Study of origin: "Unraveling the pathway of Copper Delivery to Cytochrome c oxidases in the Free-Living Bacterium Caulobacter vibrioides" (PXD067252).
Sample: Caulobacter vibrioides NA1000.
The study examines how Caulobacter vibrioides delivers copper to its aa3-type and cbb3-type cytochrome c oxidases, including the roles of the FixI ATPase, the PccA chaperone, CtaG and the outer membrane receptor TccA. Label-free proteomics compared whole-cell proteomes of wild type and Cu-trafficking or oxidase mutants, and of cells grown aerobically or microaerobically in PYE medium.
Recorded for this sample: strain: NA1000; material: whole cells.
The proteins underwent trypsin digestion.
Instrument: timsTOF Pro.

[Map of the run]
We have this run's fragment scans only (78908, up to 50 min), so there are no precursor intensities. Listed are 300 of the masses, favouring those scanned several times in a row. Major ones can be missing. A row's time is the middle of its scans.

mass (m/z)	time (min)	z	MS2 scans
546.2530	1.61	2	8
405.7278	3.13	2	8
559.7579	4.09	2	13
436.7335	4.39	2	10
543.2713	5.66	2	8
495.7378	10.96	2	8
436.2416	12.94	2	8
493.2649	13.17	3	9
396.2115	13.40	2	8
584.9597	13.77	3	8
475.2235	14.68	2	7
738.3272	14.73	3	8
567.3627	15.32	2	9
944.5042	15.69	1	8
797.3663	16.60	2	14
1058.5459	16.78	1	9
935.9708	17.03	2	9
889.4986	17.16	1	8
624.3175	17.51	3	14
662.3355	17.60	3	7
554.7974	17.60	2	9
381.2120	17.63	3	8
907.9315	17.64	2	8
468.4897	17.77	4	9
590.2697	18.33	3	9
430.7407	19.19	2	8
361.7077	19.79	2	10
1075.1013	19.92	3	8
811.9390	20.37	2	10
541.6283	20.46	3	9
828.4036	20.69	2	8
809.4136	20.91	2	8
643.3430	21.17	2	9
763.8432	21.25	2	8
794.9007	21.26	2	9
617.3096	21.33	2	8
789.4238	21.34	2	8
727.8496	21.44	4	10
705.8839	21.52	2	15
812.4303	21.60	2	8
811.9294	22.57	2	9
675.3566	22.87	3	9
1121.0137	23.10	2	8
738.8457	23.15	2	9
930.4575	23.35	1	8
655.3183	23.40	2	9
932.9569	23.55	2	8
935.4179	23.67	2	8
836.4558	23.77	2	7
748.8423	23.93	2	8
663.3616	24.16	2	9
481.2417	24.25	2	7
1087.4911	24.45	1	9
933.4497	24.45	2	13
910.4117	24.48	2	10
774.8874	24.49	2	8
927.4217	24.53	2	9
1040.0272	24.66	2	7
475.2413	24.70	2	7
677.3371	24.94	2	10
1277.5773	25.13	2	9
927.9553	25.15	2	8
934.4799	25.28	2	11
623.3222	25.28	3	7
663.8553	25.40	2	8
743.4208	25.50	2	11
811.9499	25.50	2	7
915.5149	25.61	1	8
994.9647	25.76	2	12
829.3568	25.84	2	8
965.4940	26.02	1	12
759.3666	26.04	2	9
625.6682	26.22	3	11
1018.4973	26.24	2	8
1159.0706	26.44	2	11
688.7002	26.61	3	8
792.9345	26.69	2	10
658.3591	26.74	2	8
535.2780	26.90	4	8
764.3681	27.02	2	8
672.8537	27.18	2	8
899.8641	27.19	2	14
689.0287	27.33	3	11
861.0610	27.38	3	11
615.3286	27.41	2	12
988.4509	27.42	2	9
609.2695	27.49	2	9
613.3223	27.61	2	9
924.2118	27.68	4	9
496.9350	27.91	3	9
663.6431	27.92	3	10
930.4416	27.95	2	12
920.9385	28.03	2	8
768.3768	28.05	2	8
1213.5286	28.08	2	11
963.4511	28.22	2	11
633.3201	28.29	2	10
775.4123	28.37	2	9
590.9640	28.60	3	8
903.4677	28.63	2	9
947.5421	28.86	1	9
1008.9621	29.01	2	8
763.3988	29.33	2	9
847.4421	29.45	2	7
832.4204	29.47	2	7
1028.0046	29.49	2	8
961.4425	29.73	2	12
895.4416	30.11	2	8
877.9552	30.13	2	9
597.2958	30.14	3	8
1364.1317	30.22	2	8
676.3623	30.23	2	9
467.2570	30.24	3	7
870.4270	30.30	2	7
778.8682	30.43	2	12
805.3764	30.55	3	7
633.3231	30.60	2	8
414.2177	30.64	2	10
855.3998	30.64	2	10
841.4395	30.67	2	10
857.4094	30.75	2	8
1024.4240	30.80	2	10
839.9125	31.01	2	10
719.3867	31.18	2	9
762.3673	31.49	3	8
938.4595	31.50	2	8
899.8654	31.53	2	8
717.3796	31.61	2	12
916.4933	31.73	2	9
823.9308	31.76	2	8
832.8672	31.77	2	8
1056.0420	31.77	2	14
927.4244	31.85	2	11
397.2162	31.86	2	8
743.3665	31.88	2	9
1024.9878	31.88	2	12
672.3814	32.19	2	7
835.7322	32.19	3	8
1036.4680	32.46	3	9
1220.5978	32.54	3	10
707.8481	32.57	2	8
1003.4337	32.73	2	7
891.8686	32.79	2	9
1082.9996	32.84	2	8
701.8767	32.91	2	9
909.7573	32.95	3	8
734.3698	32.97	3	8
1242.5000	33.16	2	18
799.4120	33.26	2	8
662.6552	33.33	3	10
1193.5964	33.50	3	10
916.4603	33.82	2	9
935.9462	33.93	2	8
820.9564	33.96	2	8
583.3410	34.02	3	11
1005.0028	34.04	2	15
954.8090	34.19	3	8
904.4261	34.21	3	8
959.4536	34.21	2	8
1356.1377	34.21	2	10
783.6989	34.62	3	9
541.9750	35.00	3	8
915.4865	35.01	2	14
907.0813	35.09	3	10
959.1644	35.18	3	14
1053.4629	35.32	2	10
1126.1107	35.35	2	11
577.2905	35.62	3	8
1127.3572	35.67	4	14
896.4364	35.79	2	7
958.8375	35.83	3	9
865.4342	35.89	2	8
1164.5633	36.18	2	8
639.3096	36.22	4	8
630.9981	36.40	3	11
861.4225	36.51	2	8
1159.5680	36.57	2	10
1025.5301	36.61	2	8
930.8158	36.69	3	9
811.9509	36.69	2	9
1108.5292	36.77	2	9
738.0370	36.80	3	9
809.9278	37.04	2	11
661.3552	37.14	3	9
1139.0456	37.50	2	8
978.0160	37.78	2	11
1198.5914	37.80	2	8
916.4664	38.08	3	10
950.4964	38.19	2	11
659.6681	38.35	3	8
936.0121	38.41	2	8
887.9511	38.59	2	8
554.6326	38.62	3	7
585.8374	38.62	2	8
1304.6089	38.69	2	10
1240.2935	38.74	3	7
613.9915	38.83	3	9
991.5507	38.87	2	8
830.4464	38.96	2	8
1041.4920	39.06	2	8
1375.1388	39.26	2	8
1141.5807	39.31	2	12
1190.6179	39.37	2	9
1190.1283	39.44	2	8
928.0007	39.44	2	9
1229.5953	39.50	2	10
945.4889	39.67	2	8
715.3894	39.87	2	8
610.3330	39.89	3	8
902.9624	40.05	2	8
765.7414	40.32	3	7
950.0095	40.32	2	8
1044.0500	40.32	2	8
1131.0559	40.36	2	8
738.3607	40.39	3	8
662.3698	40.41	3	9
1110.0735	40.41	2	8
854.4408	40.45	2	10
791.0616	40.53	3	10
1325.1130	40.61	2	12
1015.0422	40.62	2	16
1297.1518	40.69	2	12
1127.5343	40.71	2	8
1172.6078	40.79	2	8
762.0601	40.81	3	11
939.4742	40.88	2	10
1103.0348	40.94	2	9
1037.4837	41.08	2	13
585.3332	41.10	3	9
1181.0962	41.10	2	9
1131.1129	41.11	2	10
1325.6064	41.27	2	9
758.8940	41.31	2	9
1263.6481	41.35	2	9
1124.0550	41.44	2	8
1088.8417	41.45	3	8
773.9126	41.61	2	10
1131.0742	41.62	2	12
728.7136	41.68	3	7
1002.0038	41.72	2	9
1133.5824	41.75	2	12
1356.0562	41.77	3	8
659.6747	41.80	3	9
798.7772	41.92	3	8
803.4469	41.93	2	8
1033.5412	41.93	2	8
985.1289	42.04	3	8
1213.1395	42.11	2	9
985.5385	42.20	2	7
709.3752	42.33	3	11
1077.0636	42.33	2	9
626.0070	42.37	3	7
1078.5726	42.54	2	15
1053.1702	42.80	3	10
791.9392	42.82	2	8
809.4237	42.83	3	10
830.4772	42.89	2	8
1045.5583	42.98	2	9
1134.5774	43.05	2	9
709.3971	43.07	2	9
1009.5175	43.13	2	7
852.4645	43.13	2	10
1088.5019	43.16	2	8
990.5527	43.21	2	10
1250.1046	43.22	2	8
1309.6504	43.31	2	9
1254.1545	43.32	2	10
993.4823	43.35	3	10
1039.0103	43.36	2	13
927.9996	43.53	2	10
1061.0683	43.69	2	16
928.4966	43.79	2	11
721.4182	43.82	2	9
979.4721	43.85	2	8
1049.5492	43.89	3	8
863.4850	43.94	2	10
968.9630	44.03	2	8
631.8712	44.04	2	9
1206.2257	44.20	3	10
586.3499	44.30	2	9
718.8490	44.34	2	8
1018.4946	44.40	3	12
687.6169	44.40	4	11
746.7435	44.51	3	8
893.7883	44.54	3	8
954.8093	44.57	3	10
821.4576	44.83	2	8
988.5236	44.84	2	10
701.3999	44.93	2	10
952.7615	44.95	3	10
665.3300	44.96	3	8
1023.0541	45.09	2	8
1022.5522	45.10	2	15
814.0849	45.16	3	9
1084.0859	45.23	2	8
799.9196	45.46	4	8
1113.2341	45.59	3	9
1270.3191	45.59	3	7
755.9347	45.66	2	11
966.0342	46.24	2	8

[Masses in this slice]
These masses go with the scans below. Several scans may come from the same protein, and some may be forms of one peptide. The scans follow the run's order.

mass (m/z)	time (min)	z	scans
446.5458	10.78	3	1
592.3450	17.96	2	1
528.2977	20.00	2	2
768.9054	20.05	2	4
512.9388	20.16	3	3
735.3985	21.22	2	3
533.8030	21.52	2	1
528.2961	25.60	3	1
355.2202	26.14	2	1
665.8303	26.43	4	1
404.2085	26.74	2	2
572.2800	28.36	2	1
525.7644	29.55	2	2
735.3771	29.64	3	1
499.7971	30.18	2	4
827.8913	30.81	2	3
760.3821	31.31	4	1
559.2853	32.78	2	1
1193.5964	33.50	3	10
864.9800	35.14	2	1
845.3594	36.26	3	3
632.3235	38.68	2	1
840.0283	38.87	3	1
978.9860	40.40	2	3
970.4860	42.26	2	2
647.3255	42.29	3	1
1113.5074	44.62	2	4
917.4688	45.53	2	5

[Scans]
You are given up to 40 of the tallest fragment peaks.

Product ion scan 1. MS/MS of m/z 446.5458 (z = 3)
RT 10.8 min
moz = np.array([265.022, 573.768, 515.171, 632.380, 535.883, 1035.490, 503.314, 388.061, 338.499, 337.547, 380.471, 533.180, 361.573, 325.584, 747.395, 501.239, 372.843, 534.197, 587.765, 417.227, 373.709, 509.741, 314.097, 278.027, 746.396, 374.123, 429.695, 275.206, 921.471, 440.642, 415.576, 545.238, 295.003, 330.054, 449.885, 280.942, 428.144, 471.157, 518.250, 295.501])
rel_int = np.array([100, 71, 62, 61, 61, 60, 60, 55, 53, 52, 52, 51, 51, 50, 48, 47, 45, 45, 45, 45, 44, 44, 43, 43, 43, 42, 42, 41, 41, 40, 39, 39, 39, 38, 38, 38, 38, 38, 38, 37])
Best candidate: SSQDSSDQDLKK (prob. 90%)
Protein: aminomethyltransferase (gcvT, A0A0H3CD57)
Explained peaks: 275.206 [y2], 373.709 [y6++], 417.227 [y7++], 503.314 [y4], 509.741 [y9-NH3++], 518.250 [y9++], 573.768 [y10-NH3++], 746.396 [y6], 1035.490 [y9]

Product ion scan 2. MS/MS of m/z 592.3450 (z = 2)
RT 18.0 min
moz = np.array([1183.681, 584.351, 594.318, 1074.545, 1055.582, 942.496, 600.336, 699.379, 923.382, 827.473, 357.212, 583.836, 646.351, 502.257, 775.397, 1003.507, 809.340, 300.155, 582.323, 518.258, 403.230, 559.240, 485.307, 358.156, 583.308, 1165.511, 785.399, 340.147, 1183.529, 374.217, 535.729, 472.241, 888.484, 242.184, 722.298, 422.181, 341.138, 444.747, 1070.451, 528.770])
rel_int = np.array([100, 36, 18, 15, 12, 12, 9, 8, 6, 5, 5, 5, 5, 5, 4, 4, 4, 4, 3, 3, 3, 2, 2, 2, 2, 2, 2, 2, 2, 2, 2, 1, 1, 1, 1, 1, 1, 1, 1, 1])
Best candidate: KLDKDPLAQR (prob. 99%)
Protein: Parvulin-like PPIase (CCNA_03163, A0A0H3CAX1)
Explained peaks: 242.184 [b2], 357.212 [b3], 374.217 [y3], 472.241 [internal LDKD], 485.307 [b4], 582.323 [b5-H2O], 583.308 [b5-NH3], 583.836 [precursor-NH3++], 584.351 [y5], 600.336 [b5], 699.379 [y6], 827.473 [y7], 942.496 [y8], 1055.582 [y9], 1183.681 [precursor]
Probable second peptide in the scan: IFNSYHC[Carbamidomethyl]SR (2+), giving 422.181 [y3], 559.240 [y4], 722.298 [y5], 809.340 [y6], 923.382 [y7], 1070.451 [y8]

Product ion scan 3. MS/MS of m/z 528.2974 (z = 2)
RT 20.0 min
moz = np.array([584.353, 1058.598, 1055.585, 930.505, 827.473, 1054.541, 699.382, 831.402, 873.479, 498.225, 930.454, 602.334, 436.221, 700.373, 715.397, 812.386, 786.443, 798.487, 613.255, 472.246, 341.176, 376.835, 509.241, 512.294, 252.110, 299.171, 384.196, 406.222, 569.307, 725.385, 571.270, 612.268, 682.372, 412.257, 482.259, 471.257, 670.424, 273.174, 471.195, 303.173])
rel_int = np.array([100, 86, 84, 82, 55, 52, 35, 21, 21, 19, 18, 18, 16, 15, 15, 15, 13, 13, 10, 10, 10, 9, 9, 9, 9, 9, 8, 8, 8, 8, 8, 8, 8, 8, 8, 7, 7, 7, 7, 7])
Relative to scan 2, the neutral mass is about 128.10 Da lighter. Recurring here: scan 2's y5, y6 and y7. Shifted by that mass: scan 2's b5 to 472.246 (b4 here).
Best candidate: LDKDPLAQR (prob. 99%)
Protein: Parvulin-like PPIase (CCNA_03163, A0A0H3CAX1)
Explained peaks: 303.173 [y2], 472.246 [b4], 584.353 [y5], 682.372 [b6], 699.382 [y6], 827.473 [y7], 1055.585 [precursor]

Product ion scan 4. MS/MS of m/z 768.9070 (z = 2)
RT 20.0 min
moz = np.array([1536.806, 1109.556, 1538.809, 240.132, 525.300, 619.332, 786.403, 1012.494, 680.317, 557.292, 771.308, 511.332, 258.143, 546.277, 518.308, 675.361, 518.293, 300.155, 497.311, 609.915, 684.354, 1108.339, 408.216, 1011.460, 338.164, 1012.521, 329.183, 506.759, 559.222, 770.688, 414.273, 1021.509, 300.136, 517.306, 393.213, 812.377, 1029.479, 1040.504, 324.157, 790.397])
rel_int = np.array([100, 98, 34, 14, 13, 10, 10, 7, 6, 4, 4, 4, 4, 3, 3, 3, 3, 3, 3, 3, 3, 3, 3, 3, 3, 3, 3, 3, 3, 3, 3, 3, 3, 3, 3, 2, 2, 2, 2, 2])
Best candidate: VAEKPPEPGDTAVAR (prob. 90%)
Protein: Parvulin-like PPIase (CCNA_03163, A0A0H3CAX1)
Explained peaks: 300.155 [b3], 324.157 [internal PPE], 329.183 [internal AEK], 506.759 [y10++], 517.306 [y5], 525.300 [b5], 546.277 [y11-H2O++], 619.332 [y12++], 786.403 [y8], 1012.494 [y10], 1109.556 [y11], 1536.806 [precursor]

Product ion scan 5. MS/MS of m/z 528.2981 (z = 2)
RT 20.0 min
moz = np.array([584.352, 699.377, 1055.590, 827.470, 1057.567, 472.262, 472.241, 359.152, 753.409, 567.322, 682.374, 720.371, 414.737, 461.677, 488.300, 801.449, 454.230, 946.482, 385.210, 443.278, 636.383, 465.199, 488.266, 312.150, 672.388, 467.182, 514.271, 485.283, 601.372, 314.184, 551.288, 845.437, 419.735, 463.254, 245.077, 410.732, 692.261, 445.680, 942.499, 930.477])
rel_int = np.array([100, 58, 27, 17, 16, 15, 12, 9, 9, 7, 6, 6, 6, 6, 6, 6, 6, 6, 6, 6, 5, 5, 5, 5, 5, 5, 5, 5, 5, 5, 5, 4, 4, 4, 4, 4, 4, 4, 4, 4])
Same precursor as scan 3 and at about the same time. The peaks in common include scan 3's b4, b6, y5, y6 and y7.
Best candidate: LDKDPLAQR (prob. 99%)
Protein: Parvulin-like PPIase (CCNA_03163, A0A0H3CAX1)
Explained peaks: 454.230 [b4-H2O], 472.241 [b4], 551.288 [b5-H2O], 567.322 [y5-NH3], 584.352 [y5], 682.374 [b6], 699.377 [y6], 753.409 [b7], 827.470 [y7], 942.499 [y8], 1055.590 [precursor]

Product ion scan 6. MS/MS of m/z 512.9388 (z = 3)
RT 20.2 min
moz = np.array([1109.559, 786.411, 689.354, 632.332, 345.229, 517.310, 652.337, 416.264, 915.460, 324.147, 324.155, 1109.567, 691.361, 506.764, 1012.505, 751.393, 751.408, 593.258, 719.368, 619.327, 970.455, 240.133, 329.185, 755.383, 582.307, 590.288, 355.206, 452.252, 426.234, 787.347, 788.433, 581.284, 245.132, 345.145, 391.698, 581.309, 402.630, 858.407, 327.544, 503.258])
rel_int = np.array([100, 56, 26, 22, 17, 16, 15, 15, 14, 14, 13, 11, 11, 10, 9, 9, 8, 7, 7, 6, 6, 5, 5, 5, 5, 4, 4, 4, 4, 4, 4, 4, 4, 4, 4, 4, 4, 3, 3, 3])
The same neutral mass as scan 4, in a different charge state and at about the same time. Shared peaks include scan 4's y5, y8, y10, y10++, y11 and y12++.
Best candidate: VAEKPPEPGDTAVAR (prob. 99%)
Protein: Parvulin-like PPIase (CCNA_03163, A0A0H3CAX1)
Explained peaks: 324.155 [internal PPE], 329.185 [internal AEK], 345.229 [y3], 416.264 [y4], 426.234 [internal AEKP], 452.252 [internal EKPP], 506.764 [y10++], 517.310 [y5], 593.258 [internal PPEPGD], 619.327 [y12++], 632.332 [y6], 689.354 [y7], 719.368 [y14++], 751.393 [b7], 786.411 [y8], 915.460 [y9], 1012.505 [y10], 1109.559 [y11]

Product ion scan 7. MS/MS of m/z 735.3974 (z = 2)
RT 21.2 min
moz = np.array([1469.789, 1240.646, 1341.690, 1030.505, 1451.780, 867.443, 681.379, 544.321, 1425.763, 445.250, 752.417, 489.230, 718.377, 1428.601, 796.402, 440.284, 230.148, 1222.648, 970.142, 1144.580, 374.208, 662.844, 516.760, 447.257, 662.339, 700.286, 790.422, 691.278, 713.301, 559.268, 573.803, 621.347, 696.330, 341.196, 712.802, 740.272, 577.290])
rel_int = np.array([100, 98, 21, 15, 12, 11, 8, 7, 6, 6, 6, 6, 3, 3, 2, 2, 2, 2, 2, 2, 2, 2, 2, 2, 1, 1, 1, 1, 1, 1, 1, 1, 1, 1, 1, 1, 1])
Best candidate: KTPLYDAHVAAGAR (prob. 99%)
Protein: aminomethyltransferase (gcvT, A0A0H3CD57)
Explained peaks: 230.148 [b2], 341.196 [y7++], 374.208 [internal PLY], 440.284 [b4], 445.250 [y5], 544.321 [y6], 662.339 [y13-H2O++], 662.844 [y13-NH3++], 681.379 [y7], 718.377 [b6], 752.417 [y8], 867.443 [y9], 1030.505 [y10], 1240.646 [y12], 1341.690 [y13], 1469.789 [precursor]

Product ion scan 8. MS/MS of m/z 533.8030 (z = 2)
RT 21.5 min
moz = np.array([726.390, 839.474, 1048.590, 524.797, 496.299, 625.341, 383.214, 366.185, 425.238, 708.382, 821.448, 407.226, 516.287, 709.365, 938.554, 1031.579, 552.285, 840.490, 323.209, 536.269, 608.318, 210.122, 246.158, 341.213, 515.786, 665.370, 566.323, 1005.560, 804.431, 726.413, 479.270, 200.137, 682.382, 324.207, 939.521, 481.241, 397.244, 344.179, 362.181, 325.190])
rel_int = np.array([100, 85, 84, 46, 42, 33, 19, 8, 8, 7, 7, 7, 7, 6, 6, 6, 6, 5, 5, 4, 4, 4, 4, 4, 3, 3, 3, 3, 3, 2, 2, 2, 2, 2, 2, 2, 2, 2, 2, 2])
Best candidate: QVITELHAR (prob. 99%)
Protein: 3-isopropylmalate dehydrogenase (leuB, Q9ABN3)
Explained peaks: 200.137 [a2], 210.122 [b2-H2O], 246.158 [y2], 323.209 [b3-H2O], 341.213 [b3], 344.179 [internal ITE], 366.185 [y3-NH3], 383.214 [y3], 425.238 [b4-NH3], 479.270 [y4-NH3], 481.241 [internal TELH], 496.299 [y4], 524.797 [precursor-H2O++], 608.318 [y5-NH3], 625.341 [y5], 708.382 [y6-H2O], 709.365 [y6-NH3], 726.390 [y6], 804.431 [b7-NH3], 821.448 [b7], 839.474 [y7], 938.554 [y8]

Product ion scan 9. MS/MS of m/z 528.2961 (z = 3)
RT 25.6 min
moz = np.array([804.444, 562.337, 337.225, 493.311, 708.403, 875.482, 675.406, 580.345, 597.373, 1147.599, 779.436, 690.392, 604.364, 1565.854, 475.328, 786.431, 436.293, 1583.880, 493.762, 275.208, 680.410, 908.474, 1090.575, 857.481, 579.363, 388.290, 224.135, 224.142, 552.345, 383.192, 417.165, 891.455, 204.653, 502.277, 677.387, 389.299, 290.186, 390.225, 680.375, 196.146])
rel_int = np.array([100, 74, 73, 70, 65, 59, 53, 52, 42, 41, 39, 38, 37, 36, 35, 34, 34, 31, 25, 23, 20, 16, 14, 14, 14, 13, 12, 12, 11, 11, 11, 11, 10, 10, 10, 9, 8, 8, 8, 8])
Best candidate: unassigned

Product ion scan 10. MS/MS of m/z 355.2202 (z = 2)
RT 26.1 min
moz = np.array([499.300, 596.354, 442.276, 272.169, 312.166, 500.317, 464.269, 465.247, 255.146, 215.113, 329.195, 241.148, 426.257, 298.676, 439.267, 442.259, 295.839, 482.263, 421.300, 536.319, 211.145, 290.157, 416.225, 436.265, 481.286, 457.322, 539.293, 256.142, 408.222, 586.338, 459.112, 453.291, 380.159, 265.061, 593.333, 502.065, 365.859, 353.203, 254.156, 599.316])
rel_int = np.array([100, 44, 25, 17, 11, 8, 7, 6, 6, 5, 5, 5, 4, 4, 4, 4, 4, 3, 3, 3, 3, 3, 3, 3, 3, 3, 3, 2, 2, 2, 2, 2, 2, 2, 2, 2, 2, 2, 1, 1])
Best candidate: LPGLGPR (prob. 99%)
Protein: Recombination protein RecR (recR, B8GYE0)
Explained peaks: 211.145 [b2], 255.146 [y2-NH3], 272.169 [y2], 298.676 [y6++], 312.166 [y3-NH3], 329.195 [y3], 442.276 [y4], 482.263 [y5-NH3], 499.300 [y5], 596.354 [y6]

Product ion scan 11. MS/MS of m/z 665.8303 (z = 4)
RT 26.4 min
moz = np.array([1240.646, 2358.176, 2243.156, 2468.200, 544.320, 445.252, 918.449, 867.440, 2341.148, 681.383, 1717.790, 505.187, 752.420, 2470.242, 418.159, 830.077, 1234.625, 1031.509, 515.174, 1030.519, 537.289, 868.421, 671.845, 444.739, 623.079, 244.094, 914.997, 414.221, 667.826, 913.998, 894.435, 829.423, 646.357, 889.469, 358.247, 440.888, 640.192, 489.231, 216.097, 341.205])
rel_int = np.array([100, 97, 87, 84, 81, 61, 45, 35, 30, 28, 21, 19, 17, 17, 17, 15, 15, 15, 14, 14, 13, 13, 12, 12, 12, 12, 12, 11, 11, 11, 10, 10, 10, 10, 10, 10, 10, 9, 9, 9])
Relative to scan 7, this peptide measures about 1190.51 Da heavier. Recurring here: scan 7's y5, y6, y7, y8, y9, y10 and y12.
Best candidate: SSQDSSDQDLKKTPLYDAHVAAGAR (prob. 90%)
Protein: aminomethyltransferase (gcvT, A0A0H3CD57)
Explained peaks: 216.097 [internal SQ], 244.094 [internal QD], 358.247 [internal KKT], 414.221 [y12+++], 418.159 [b4], 445.252 [y5], 505.187 [b5], 544.320 [y6], 681.383 [y7], 752.420 [y8], 829.423 [y23+++], 867.440 [y9], 1030.519 [y10], 1234.625 [y23-H2O++], 1240.646 [y12], 2243.156 [y21], 2341.148 [y22-NH3], 2358.176 [y22], 2468.200 [b24-H2O]

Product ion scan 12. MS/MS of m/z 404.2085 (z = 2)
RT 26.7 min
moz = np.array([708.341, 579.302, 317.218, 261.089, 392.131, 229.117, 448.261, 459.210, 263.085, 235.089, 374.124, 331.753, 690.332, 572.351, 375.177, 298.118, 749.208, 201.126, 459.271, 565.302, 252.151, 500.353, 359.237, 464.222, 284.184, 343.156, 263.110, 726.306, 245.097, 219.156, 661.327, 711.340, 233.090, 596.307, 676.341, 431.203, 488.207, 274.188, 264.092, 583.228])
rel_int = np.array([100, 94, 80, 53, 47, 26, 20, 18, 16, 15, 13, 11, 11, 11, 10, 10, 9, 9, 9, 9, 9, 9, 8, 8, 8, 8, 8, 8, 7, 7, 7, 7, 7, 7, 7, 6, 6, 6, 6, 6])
Best candidate: VEMMIGK (prob. 99%)
Protein: Parvulin-like PPIase (CCNA_03163, A0A0H3CAX1)
Explained peaks: 201.126 [a2], 229.117 [b2], 261.089 [internal EM], 317.218 [y3], 392.131 [internal EMM], 448.261 [y4], 579.302 [y5], 690.332 [y6-H2O], 708.341 [y6]

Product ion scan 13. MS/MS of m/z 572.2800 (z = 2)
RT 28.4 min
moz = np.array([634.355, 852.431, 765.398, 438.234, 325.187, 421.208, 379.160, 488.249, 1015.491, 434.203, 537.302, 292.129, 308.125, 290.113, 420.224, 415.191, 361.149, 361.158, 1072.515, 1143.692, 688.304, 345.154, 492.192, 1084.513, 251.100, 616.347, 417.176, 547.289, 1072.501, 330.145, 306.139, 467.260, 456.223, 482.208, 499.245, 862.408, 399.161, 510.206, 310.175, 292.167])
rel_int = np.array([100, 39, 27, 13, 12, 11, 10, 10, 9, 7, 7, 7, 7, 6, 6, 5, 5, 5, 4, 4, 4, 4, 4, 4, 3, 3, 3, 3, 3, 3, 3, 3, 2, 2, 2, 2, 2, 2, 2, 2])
Best candidate: AGYSMPVQYK (prob. 99%)
Protein: aminomethyltransferase (gcvT, A0A0H3CD57)
Explained peaks: 251.100 [internal YS], 290.113 [internal GYS-H2O], 292.129 [b3], 292.167 [y2-H2O], 308.125 [internal GYS], 310.175 [y2], 325.187 [internal PVQ], 361.149 [b4-H2O], 379.160 [b4], 420.224 [y3-H2O], 421.208 [y3-NH3], 438.234 [y3], 456.223 [internal MPVQ], 482.208 [a5], 488.249 [internal PVQY], 492.192 [b5-H2O], 499.245 [y8-H2O++], 510.206 [b5], 537.302 [y4], 634.355 [y5], 765.398 [y6], 852.431 [y7], 1015.491 [y8], 1072.515 [y9]

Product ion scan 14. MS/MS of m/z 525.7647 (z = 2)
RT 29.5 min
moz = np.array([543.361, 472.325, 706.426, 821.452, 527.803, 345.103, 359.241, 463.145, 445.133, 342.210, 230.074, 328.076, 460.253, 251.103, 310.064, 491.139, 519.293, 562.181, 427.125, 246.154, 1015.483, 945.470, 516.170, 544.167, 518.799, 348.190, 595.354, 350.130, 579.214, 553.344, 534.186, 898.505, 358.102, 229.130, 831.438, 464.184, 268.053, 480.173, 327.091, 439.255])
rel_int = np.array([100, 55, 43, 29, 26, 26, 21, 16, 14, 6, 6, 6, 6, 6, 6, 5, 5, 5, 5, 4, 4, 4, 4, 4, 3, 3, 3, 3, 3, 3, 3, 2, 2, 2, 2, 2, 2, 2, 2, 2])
Best candidate: DNDYAIIAR (prob. 99%)
Protein: aminomethyltransferase (gcvT, A0A0H3CD57)
Explained peaks: 229.130 [y2-NH3], 230.074 [b2], 246.154 [y2], 327.091 [b3-H2O], 328.076 [b3-NH3], 342.210 [y3-NH3], 345.103 [b3], 348.190 [internal YAI], 359.241 [y3], 472.325 [y4], 491.139 [b4-NH3], 543.361 [y5], 562.181 [b5-NH3], 706.426 [y6], 821.452 [y7]

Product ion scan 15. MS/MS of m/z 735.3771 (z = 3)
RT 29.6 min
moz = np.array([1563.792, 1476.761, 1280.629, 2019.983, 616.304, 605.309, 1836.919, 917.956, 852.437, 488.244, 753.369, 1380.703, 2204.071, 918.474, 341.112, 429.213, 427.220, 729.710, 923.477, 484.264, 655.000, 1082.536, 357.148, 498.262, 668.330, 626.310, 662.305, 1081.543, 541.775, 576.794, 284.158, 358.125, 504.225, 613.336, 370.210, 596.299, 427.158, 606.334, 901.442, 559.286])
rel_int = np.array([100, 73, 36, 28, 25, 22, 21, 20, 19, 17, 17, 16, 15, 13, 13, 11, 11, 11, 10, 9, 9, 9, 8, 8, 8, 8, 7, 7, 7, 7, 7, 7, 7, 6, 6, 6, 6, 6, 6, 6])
Best candidate: AIGQGDVSPVAGASAAVHGAPTDR (prob. 99%)
Protein: DUF4136 domain-containing protein (CCNA_03437, A0A0H3CCA5)
Explained peaks: 370.210 [b4], 488.244 [y4], 559.286 [y5], 576.794 [y12++], 596.299 [y13-H2O++], 605.309 [y13++], 616.304 [y6], 729.710 [precursor-NH3+++], 753.369 [y7], 852.437 [y8], 917.956 [y20++], 923.477 [y9], 1081.543 [y11], 1280.629 [y14], 1476.761 [y16], 1563.792 [y17], 2019.983 [y22]

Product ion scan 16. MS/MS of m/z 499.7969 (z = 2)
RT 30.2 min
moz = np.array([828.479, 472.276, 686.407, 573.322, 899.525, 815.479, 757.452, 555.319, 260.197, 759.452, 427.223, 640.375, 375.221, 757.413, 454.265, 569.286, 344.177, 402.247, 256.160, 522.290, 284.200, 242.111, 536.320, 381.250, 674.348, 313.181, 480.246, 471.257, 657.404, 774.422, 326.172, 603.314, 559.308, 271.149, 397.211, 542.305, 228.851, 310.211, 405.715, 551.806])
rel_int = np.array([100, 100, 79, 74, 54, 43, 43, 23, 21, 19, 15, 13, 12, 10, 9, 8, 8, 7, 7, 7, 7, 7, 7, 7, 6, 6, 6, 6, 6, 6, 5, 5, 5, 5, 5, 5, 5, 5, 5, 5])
Best candidate: VAAALTPDLK (prob. 99%)
Protein: 3-isopropylmalate dehydrogenase (leuB, Q9ABN3)
Explained peaks: 260.197 [y2], 313.181 [b4], 326.172 [internal PDL], 375.221 [y3], 454.265 [y4-H2O], 472.276 [y4], 555.319 [y5-H2O], 573.322 [y5], 686.407 [y6], 757.452 [y7], 828.479 [y8], 899.525 [y9]

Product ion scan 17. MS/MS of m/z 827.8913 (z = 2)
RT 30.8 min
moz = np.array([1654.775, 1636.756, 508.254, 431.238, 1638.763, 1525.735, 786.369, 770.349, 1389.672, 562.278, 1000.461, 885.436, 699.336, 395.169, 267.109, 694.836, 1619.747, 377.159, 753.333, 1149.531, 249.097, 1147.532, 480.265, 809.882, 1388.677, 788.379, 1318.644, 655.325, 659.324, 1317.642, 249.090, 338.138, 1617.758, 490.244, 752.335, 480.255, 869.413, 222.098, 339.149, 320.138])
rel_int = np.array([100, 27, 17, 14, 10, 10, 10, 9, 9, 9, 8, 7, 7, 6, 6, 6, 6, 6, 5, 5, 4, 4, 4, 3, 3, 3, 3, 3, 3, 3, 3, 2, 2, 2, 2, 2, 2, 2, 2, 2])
Best candidate: EHAGLFDVSHMGQAR (prob. 99%)
Protein: aminomethyltransferase (gcvT, A0A0H3CD57)
Explained peaks: 249.097 [b2-H2O], 267.109 [b2], 320.138 [b3-H2O], 377.159 [b4-H2O], 395.169 [b4], 431.238 [y4], 480.255 [a5], 490.244 [b5-H2O], 508.254 [b5], 562.278 [y5], 655.325 [b6], 659.324 [y12++], 694.836 [y13++], 699.336 [y6], 752.335 [b7-H2O], 770.349 [b7], 786.369 [y7], 869.413 [b8], 885.436 [y8], 1000.461 [y9], 1147.532 [y10], 1317.642 [y12], 1318.644 [y12 M+1], 1388.677 [y13], 1525.735 [y14], 1654.775 [precursor]

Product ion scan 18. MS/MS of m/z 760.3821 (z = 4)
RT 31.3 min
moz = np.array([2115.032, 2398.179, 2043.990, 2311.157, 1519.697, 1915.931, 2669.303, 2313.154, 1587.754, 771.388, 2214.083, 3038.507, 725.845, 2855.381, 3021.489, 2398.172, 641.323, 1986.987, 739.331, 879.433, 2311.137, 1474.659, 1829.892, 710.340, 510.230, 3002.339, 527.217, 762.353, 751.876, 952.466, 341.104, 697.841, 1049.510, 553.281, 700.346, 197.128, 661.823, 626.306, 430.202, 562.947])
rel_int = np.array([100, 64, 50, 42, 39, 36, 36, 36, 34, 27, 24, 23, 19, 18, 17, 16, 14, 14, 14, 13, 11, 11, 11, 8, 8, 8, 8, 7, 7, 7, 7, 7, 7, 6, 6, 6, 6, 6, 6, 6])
Against scan 15, the neutral mass is about 834.39 Da heavier. Shifted by that mass: scan 15's y7 to 1587.754 (y14 here), y11 to 1915.931 (y18 here), y14 to 2115.032 (y21 here), y16 to 2311.137 (y23 here), y17 to 2398.172 (y24 here).
Best candidate: AIGQGDVSPVAGASAAVHGAPTDRTDEAYVR (prob. 90%)
Protein: DUF4136 domain-containing protein (CCNA_03437, A0A0H3CCA5)
Explained peaks: 197.128 [internal PV], 562.947 [y15+++], 641.323 [b7], 661.823 [y11++], 710.340 [b8-H2O], 725.845 [y13++], 879.433 [y16++], 1049.510 [y21-NH3++], 1587.754 [y14], 1915.931 [y18], 1986.987 [y19], 2043.990 [y20], 2115.032 [y21], 2214.083 [y22], 2311.137 [y23], 2398.172 [y24], 2669.303 [y27], 3038.507 [precursor]

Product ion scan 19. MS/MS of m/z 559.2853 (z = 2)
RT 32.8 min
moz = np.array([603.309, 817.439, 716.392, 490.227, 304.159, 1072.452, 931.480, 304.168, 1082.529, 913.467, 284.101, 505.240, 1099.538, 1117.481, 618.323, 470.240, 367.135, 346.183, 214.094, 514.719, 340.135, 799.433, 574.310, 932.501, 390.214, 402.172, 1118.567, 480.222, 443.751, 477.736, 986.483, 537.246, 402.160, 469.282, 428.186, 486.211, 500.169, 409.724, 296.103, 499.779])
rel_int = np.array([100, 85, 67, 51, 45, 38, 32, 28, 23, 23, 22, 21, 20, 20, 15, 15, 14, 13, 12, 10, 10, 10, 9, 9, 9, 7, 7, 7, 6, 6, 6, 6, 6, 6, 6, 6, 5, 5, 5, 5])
Best candidate: WNTLLADER (prob. 99%)
Protein: aminomethyltransferase (gcvT, A0A0H3CD57)
Explained peaks: 284.101 [b2-NH3], 304.159 [y2], 402.160 [y3-NH3], 402.172 [b3], 490.227 [y4], 603.309 [y5], 716.392 [y6], 799.433 [y7-H2O], 817.439 [y7], 913.467 [y8-H2O], 931.480 [y8]

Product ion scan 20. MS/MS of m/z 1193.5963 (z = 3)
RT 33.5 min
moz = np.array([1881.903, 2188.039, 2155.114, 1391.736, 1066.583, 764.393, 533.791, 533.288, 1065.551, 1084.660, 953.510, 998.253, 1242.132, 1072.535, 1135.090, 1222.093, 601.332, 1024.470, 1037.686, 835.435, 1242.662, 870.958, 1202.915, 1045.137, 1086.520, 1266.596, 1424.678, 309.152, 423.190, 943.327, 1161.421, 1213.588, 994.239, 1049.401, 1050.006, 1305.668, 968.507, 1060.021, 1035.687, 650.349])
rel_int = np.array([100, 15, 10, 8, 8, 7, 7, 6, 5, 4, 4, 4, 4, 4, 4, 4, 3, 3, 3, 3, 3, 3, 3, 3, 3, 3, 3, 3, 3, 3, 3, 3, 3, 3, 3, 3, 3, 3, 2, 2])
Best candidate: SQELPAGSAQEPASAPPELQGAAPASAPPAAQPAQSAK (prob. 60%)
Protein: Parvulin-like PPIase (CCNA_03163, A0A0H3CAX1), if the peptide is right
Explained peaks: 533.288 [y11++], 533.791 [y11++ M+1], 601.332 [y6], 968.507 [y10], 1065.551 [y11], 1266.596 [b13], 1305.668 [y28++], 1391.736 [y15], 1424.678 [b15], 2155.114 [y23], 2188.039 [b23]

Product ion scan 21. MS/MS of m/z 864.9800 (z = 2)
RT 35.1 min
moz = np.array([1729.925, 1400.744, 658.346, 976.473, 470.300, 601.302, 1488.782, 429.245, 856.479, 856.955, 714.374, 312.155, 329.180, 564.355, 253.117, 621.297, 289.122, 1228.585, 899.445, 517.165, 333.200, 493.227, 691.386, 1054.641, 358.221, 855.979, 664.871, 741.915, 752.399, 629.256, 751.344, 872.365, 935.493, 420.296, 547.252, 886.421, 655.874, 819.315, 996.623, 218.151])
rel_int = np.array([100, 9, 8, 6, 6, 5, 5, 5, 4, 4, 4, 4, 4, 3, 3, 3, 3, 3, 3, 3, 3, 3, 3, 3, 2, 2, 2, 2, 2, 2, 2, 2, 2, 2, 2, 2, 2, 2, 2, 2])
Best candidate: TLALAGIAGGRGM[Oxidation]IAQGR (prob. 35%)
Protein: Enoyl-[acyl-carrier-protein] reductase [NADH] (fabI, A0A0H3CEH0), if the peptide is right
Explained peaks: 470.300 [b5], 855.979 [precursor-H2O++], 856.479 [precursor-NH3++]

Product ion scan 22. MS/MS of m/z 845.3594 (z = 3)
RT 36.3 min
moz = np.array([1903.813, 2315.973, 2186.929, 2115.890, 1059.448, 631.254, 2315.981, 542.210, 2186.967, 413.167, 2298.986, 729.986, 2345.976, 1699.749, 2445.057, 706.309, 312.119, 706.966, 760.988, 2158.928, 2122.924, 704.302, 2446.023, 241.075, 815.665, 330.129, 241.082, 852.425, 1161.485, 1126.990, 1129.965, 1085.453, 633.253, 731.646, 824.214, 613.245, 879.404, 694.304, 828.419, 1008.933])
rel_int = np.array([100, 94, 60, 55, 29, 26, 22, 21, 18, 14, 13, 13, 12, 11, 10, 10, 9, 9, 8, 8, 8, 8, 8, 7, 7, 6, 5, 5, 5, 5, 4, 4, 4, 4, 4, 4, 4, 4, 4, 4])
Best candidate: STTGEVVHVDAGFHM[Oxidation]MGMPDAEEA (prob. 30%); or STTGEVVHVDAGFHMM[Oxidation]GMPDAEEA (prob. 30%); or STTGEVVHVDAGFHMMGM[Oxidation]PDAEEA (prob. 30%)
Protein: Enoyl-[acyl-carrier-protein] reductase [NADH] (fabI, A0A0H3CEH0)
Explained peaks (first sequence): 330.129 [y3-H2O], 413.167 [internal PDAE], 542.210 [internal PDAEE], 613.245 [y6-H2O], 631.254 [y6], 1085.453 [y20-H2O++], 1903.813 [b18], 2115.890 [b20], 2122.924 [b21-CH4SO], 2158.928 [a21], 2186.929 [b21], 2315.973 [b22], 2345.976 [y22]

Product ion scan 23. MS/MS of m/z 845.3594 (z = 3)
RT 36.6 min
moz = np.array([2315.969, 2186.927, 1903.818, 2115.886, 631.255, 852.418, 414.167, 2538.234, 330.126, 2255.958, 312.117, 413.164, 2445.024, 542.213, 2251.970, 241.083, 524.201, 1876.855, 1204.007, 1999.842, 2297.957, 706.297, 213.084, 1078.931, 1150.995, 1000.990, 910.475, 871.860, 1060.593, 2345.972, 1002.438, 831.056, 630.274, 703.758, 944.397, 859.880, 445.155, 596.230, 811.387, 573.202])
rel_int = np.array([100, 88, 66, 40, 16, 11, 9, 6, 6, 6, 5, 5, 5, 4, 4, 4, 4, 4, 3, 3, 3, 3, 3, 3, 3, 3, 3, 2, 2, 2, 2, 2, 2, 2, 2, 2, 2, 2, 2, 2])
Best candidate: STTGEVVHVDAGFHM[Oxidation]MGMPDAEEA (prob. 40%); or STTGEVVHVDAGFHMM[Oxidation]GMPDAEEA (prob. 40%); or STTGEVVHVDAGFHMMGM[Oxidation]PDAEEA (prob. 10%)
Protein: Enoyl-[acyl-carrier-protein] reductase [NADH] (fabI, A0A0H3CEH0)
Explained peaks (first sequence): 213.084 [internal PD], 330.126 [y3-H2O], 413.164 [internal PDAE], 445.155 [internal DAEE], 631.255 [y6], 811.387 [b8], 910.475 [b9], 1903.818 [b18], 2115.886 [b20], 2186.927 [b21], 2251.970 [b22-CH4SO], 2297.957 [b22-H2O], 2315.969 [b22], 2345.972 [y22], 2445.024 [b23]

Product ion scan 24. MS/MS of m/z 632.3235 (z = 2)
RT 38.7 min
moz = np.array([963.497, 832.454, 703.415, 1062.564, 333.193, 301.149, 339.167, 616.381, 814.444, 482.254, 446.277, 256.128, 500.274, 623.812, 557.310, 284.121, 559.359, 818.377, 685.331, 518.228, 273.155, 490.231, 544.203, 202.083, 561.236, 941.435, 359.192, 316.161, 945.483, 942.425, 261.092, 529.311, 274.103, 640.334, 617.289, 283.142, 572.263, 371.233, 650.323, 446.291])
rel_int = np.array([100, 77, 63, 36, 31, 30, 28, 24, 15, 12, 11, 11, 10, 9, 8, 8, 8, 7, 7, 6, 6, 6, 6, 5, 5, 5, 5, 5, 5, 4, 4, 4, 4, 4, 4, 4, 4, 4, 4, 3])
Best candidate: SNVMESGLLWK (prob. 99%)
Protein: 3-isopropylmalate dehydrogenase (leuB, Q9ABN3)
Explained peaks: 202.083 [b2], 261.092 [internal ME], 273.155 [a3], 274.103 [internal ESG], 283.142 [b3-H2O], 284.121 [b3-NH3], 301.149 [b3], 316.161 [y2-NH3], 333.193 [y2], 446.277 [y3], 482.254 [y8++], 544.203 [b5-NH3], 559.359 [y4], 561.236 [b5], 616.381 [y5], 623.812 [precursor-NH3++], 703.415 [y6], 814.444 [y7-H2O], 818.377 [b8], 832.454 [y7], 945.483 [y8-H2O], 963.497 [y8], 1062.564 [y9]

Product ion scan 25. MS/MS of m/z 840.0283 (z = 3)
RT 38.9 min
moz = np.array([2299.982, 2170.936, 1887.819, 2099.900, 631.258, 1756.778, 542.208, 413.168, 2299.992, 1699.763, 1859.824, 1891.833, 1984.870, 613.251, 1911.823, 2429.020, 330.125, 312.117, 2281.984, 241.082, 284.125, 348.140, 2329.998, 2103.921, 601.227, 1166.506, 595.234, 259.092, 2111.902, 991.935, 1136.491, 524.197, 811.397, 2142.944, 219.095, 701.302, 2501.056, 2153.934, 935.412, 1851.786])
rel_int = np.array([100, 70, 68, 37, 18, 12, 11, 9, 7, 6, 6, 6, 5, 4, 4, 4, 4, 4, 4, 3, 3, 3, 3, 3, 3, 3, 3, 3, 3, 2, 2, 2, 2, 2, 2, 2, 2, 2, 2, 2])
Best candidate: STTGEVVHVDAGFHMMGMPDAEEA (prob. 90%)
Protein: Enoyl-[acyl-carrier-protein] reductase [NADH] (fabI, A0A0H3CEH0)
Explained peaks: 219.095 [y2], 241.082 [internal EE-H2O], 259.092 [internal EE], 284.125 [internal PDA], 348.140 [y3], 413.168 [internal PDAE], 542.208 [internal PDAEE], 613.251 [y6-H2O], 631.258 [y6], 811.397 [b8], 935.412 [b18-H2O++], 1699.763 [b16], 1756.778 [b17], 1859.824 [a18], 1887.819 [b18], 1984.870 [b19], 2099.900 [b20], 2142.944 [a21], 2170.936 [b21], 2281.984 [b22-H2O], 2299.982 [b22], 2329.998 [y22], 2429.020 [b23]

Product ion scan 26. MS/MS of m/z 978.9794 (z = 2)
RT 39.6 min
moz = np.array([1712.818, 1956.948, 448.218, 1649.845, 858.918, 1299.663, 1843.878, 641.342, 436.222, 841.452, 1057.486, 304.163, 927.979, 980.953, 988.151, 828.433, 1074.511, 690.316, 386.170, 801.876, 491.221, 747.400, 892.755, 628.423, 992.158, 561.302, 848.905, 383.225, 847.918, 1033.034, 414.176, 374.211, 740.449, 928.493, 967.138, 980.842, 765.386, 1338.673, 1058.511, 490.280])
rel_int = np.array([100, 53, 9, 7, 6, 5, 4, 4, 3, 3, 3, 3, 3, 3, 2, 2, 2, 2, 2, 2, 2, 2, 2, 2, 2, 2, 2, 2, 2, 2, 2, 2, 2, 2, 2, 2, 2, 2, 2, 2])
Best candidate: LMPN[Deamidated]GGSLITM[Oxidation]TYLGSER (prob. 20%); or IMPN[Deamidated]GGSLITM[Oxidation]TYLGSER (prob. 20%)
Protein: Enoyl-[acyl-carrier-protein] reductase [NADH] (fabI, A0A0H3CEH0), if the peptide is right
Explained peaks (first sequence): 304.163 [y2], 448.218 [y4], 561.302 [y5], 641.342 [y11-H2O++], 847.918 [y16-H2O++], 1299.663 [y11], 1712.818 [y16], 1843.878 [y17], 1956.948 [precursor]

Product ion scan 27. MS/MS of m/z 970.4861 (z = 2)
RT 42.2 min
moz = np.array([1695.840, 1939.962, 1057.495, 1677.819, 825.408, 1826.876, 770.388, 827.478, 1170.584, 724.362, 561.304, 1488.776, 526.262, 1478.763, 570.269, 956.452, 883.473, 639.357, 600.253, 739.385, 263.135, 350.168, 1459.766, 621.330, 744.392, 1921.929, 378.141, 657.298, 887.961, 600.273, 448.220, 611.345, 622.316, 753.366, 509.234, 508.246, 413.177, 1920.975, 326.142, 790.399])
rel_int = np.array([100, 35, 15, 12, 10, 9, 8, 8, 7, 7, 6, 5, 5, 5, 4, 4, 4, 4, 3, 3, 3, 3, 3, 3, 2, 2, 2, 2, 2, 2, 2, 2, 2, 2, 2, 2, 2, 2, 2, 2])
Best candidate: LMPNGGSLITMTYLGSER (prob. 50%); or IMPNGGSLITMTYLGSER (prob. 50%)
Protein: Enoyl-[acyl-carrier-protein] reductase [NADH] (fabI, A0A0H3CEH0)
Explained peaks (first sequence): 413.177 [internal PNGGS], 448.220 [y4], 526.262 [internal PNGGSL], 561.304 [y5], 570.269 [b6], 657.298 [b7], 724.362 [y6], 753.366 [b8-NH3], 770.388 [b8], 825.408 [y7], 883.473 [b9], 956.452 [y8], 1057.495 [y9], 1170.584 [y10], 1677.819 [y16-H2O], 1695.840 [y16], 1826.876 [y17], 1939.962 [precursor]

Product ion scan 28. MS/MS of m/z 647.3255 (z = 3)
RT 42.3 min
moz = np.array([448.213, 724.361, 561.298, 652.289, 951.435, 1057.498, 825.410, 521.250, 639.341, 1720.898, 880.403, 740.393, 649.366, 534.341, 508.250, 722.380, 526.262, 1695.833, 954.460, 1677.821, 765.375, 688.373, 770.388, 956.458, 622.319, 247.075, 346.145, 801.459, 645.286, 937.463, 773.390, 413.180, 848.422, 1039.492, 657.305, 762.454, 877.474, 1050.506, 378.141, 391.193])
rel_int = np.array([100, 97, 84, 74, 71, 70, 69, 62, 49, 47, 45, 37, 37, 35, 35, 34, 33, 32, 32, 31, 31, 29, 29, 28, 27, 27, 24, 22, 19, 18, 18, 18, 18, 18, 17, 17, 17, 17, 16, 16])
Best candidate: LMPNGGSLITMTYLGSER (prob. 50%); or IMPNGGSLITMTYLGSER (prob. 50%)
Protein: Enoyl-[acyl-carrier-protein] reductase [NADH] (fabI, A0A0H3CEH0)
Explained peaks (first sequence): 391.193 [y3], 413.180 [internal PNGGS], 448.213 [y4], 526.262 [internal PNGGSL], 561.298 [y5], 657.305 [b7], 724.361 [y6], 770.388 [b8], 825.410 [y7], 848.422 [y16++], 956.458 [y8], 1039.492 [y9-H2O], 1057.498 [y9], 1677.821 [y16-H2O], 1695.833 [y16]
Probable second peptide in the scan: GYGERPIYQDLDFLVR (3+), giving 534.341 [y4], 649.366 [y5], 762.454 [y6], 773.390 [b7], 877.474 [y7], 1720.898 [y14]

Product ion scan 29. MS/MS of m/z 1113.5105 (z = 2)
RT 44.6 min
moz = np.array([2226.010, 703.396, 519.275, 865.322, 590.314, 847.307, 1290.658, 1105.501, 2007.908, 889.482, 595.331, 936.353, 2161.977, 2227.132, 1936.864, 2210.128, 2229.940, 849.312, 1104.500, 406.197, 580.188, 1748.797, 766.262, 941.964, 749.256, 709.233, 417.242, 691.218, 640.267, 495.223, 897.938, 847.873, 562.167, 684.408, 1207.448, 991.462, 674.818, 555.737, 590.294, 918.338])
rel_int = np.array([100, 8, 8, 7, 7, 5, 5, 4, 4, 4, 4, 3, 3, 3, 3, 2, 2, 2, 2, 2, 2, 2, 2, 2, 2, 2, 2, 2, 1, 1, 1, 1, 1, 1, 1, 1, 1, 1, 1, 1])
Best candidate: EDTSM[Oxidation]EGVAGC[Carbamidomethyl]ALWLASDLGK (prob. 99%)
Protein: Enoyl-[acyl-carrier-protein] reductase [NADH] (fabI, A0A0H3CEH0)
Explained peaks: 519.275 [y5], 580.188 [b5], 590.314 [y6], 691.218 [b6-H2O], 703.396 [y7], 709.233 [b6], 766.262 [b7], 847.307 [b8-H2O], 865.322 [b8], 889.482 [y8], 918.338 [b9-H2O], 936.353 [b9], 991.462 [y19++], 1104.500 [precursor-H2O++], 1290.658 [y12], 2226.010 [precursor]

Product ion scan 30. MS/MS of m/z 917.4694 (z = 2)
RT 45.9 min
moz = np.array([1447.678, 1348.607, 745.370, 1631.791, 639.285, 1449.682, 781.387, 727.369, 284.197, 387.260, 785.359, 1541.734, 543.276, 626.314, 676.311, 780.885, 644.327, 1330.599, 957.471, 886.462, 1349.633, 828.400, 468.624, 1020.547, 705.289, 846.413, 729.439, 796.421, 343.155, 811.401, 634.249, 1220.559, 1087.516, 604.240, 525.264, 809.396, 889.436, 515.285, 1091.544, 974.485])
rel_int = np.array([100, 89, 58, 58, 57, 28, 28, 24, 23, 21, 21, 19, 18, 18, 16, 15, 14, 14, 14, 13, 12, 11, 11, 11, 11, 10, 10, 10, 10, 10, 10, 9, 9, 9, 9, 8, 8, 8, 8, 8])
Best candidate: DLGGSLTTTQMGDAVLAAL (prob. 99%)
Protein: 3-isopropylmalate dehydrogenase (leuB, Q9ABN3)
Explained peaks: 284.197 [internal AVL], 343.155 [b4], 387.260 [y4], 515.285 [a6], 525.264 [b6-H2O], 543.276 [b6], 626.314 [b7-H2O], 644.327 [b7], 727.369 [b8-H2O], 745.370 [b8], 828.400 [b9-H2O], 846.413 [b9], 957.471 [b10-NH3], 974.485 [b10], 1087.516 [b11-H2O], 1330.599 [b14-H2O], 1348.607 [b14], 1447.678 [b15], 1631.791 [b17]

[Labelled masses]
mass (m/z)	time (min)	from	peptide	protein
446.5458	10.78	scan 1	SSQDSSDQDLKK	gcvT
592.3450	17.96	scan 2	KLDKDPLAQR	Parvulin-like PPIase (A0A0H3CAX1)
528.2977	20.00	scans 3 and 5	LDKDPLAQR	Parvulin-like PPIase (A0A0H3CAX1)
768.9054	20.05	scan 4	VAEKPPEPGDTAVAR	Parvulin-like PPIase (A0A0H3CAX1)
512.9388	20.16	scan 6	VAEKPPEPGDTAVAR	Parvulin-like PPIase (A0A0H3CAX1)
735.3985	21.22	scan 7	KTPLYDAHVAAGAR	gcvT
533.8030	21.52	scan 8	QVITELHAR	leuB
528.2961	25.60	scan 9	not assigned	-
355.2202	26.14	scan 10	LPGLGPR	recR
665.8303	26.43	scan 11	SSQDSSDQDLKKTPLYDAHVAAGAR	gcvT
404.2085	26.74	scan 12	VEMMIGK	Parvulin-like PPIase (A0A0H3CAX1)
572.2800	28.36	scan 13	AGYSMPVQYK	gcvT
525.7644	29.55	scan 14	DNDYAIIAR	gcvT
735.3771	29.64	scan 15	AIGQGDVSPVAGASAAVHGAPTDR	DUF4136 domain-containing protein (A0A0H3CCA5)
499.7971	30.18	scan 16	VAAALTPDLK	leuB
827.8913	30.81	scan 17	EHAGLFDVSHMGQAR	gcvT
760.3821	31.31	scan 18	AIGQGDVSPVAGASAAVHGAPTDRTDEAYVR	DUF4136 domain-containing protein (A0A0H3CCA5)
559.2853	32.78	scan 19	WNTLLADER	gcvT
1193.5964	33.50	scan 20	SQELPAGSAQEPASAPPELQGAAPASAPPAAQPAQSAK (uncertain)	Parvulin-like PPIase (A0A0H3CAX1), if the peptide is right
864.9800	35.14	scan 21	TLALAGIAGGRGM[Oxidation]IAQGR (only a guess)	fabI, if the peptide is right
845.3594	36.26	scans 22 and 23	STTGEVVHVDAGFHM[Oxidation]MGMPDAEEA (site uncertain)	fabI
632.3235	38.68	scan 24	SNVMESGLLWK	leuB
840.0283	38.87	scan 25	STTGEVVHVDAGFHMMGMPDAEEA	fabI
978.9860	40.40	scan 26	LMPN[Deamidated]GGSLITM[Oxidation]TYLGSER (only a guess)	fabI, if the peptide is right
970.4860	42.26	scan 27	LMPNGGSLITMTYLGSER (I or L uncertain)	fabI
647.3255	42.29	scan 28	LMPNGGSLITMTYLGSER (I or L uncertain)	fabI
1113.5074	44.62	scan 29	EDTSM[Oxidation]EGVAGC[Carbamidomethyl]ALWLASDLGK	fabI
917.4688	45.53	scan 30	DLGGSLTTTQMGDAVLAAL	leuB

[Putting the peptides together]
- Scans 1, 7, 11, 13, 14, 17 and 19: 7 peptides of aminomethyltransferase (gcvT, A0A0H3CD57). These scans cover residues 2-26, 31-40, 52-66, 128-136 and 215-223 of its 375 residues.
- Scans 2, 3, 4, 5, 6 and 12: 4 peptides of Parvulin-like PPIase (CCNA_03163, A0A0H3CAX1). These scans cover residues 30-44, 99-108 and 278-284 of its 323 residues. Scan 20 may belong here too.
- Scans 8, 16, 24 and 30: 4 peptides of 3-isopropylmalate dehydrogenase (leuB, Q9ABN3). These scans cover residues 23-32, 188-207 and 332-350 of its 350 residues.
- Scans 15 and 18: 2 peptides of DUF4136 domain-containing protein (CCNA_03437, A0A0H3CCA5). These scans cover residues 23-53 of its 165 residues.
- Scans 22, 23, 25, 27, 28 and 29: 3 peptides of Enoyl-[acyl-carrier-protein] reductase [NADH] (fabI, A0A0H3CEH0). These scans cover residues 143-160 and 227-271 of its 271 residues. Scans 21 and 26 may belong here too.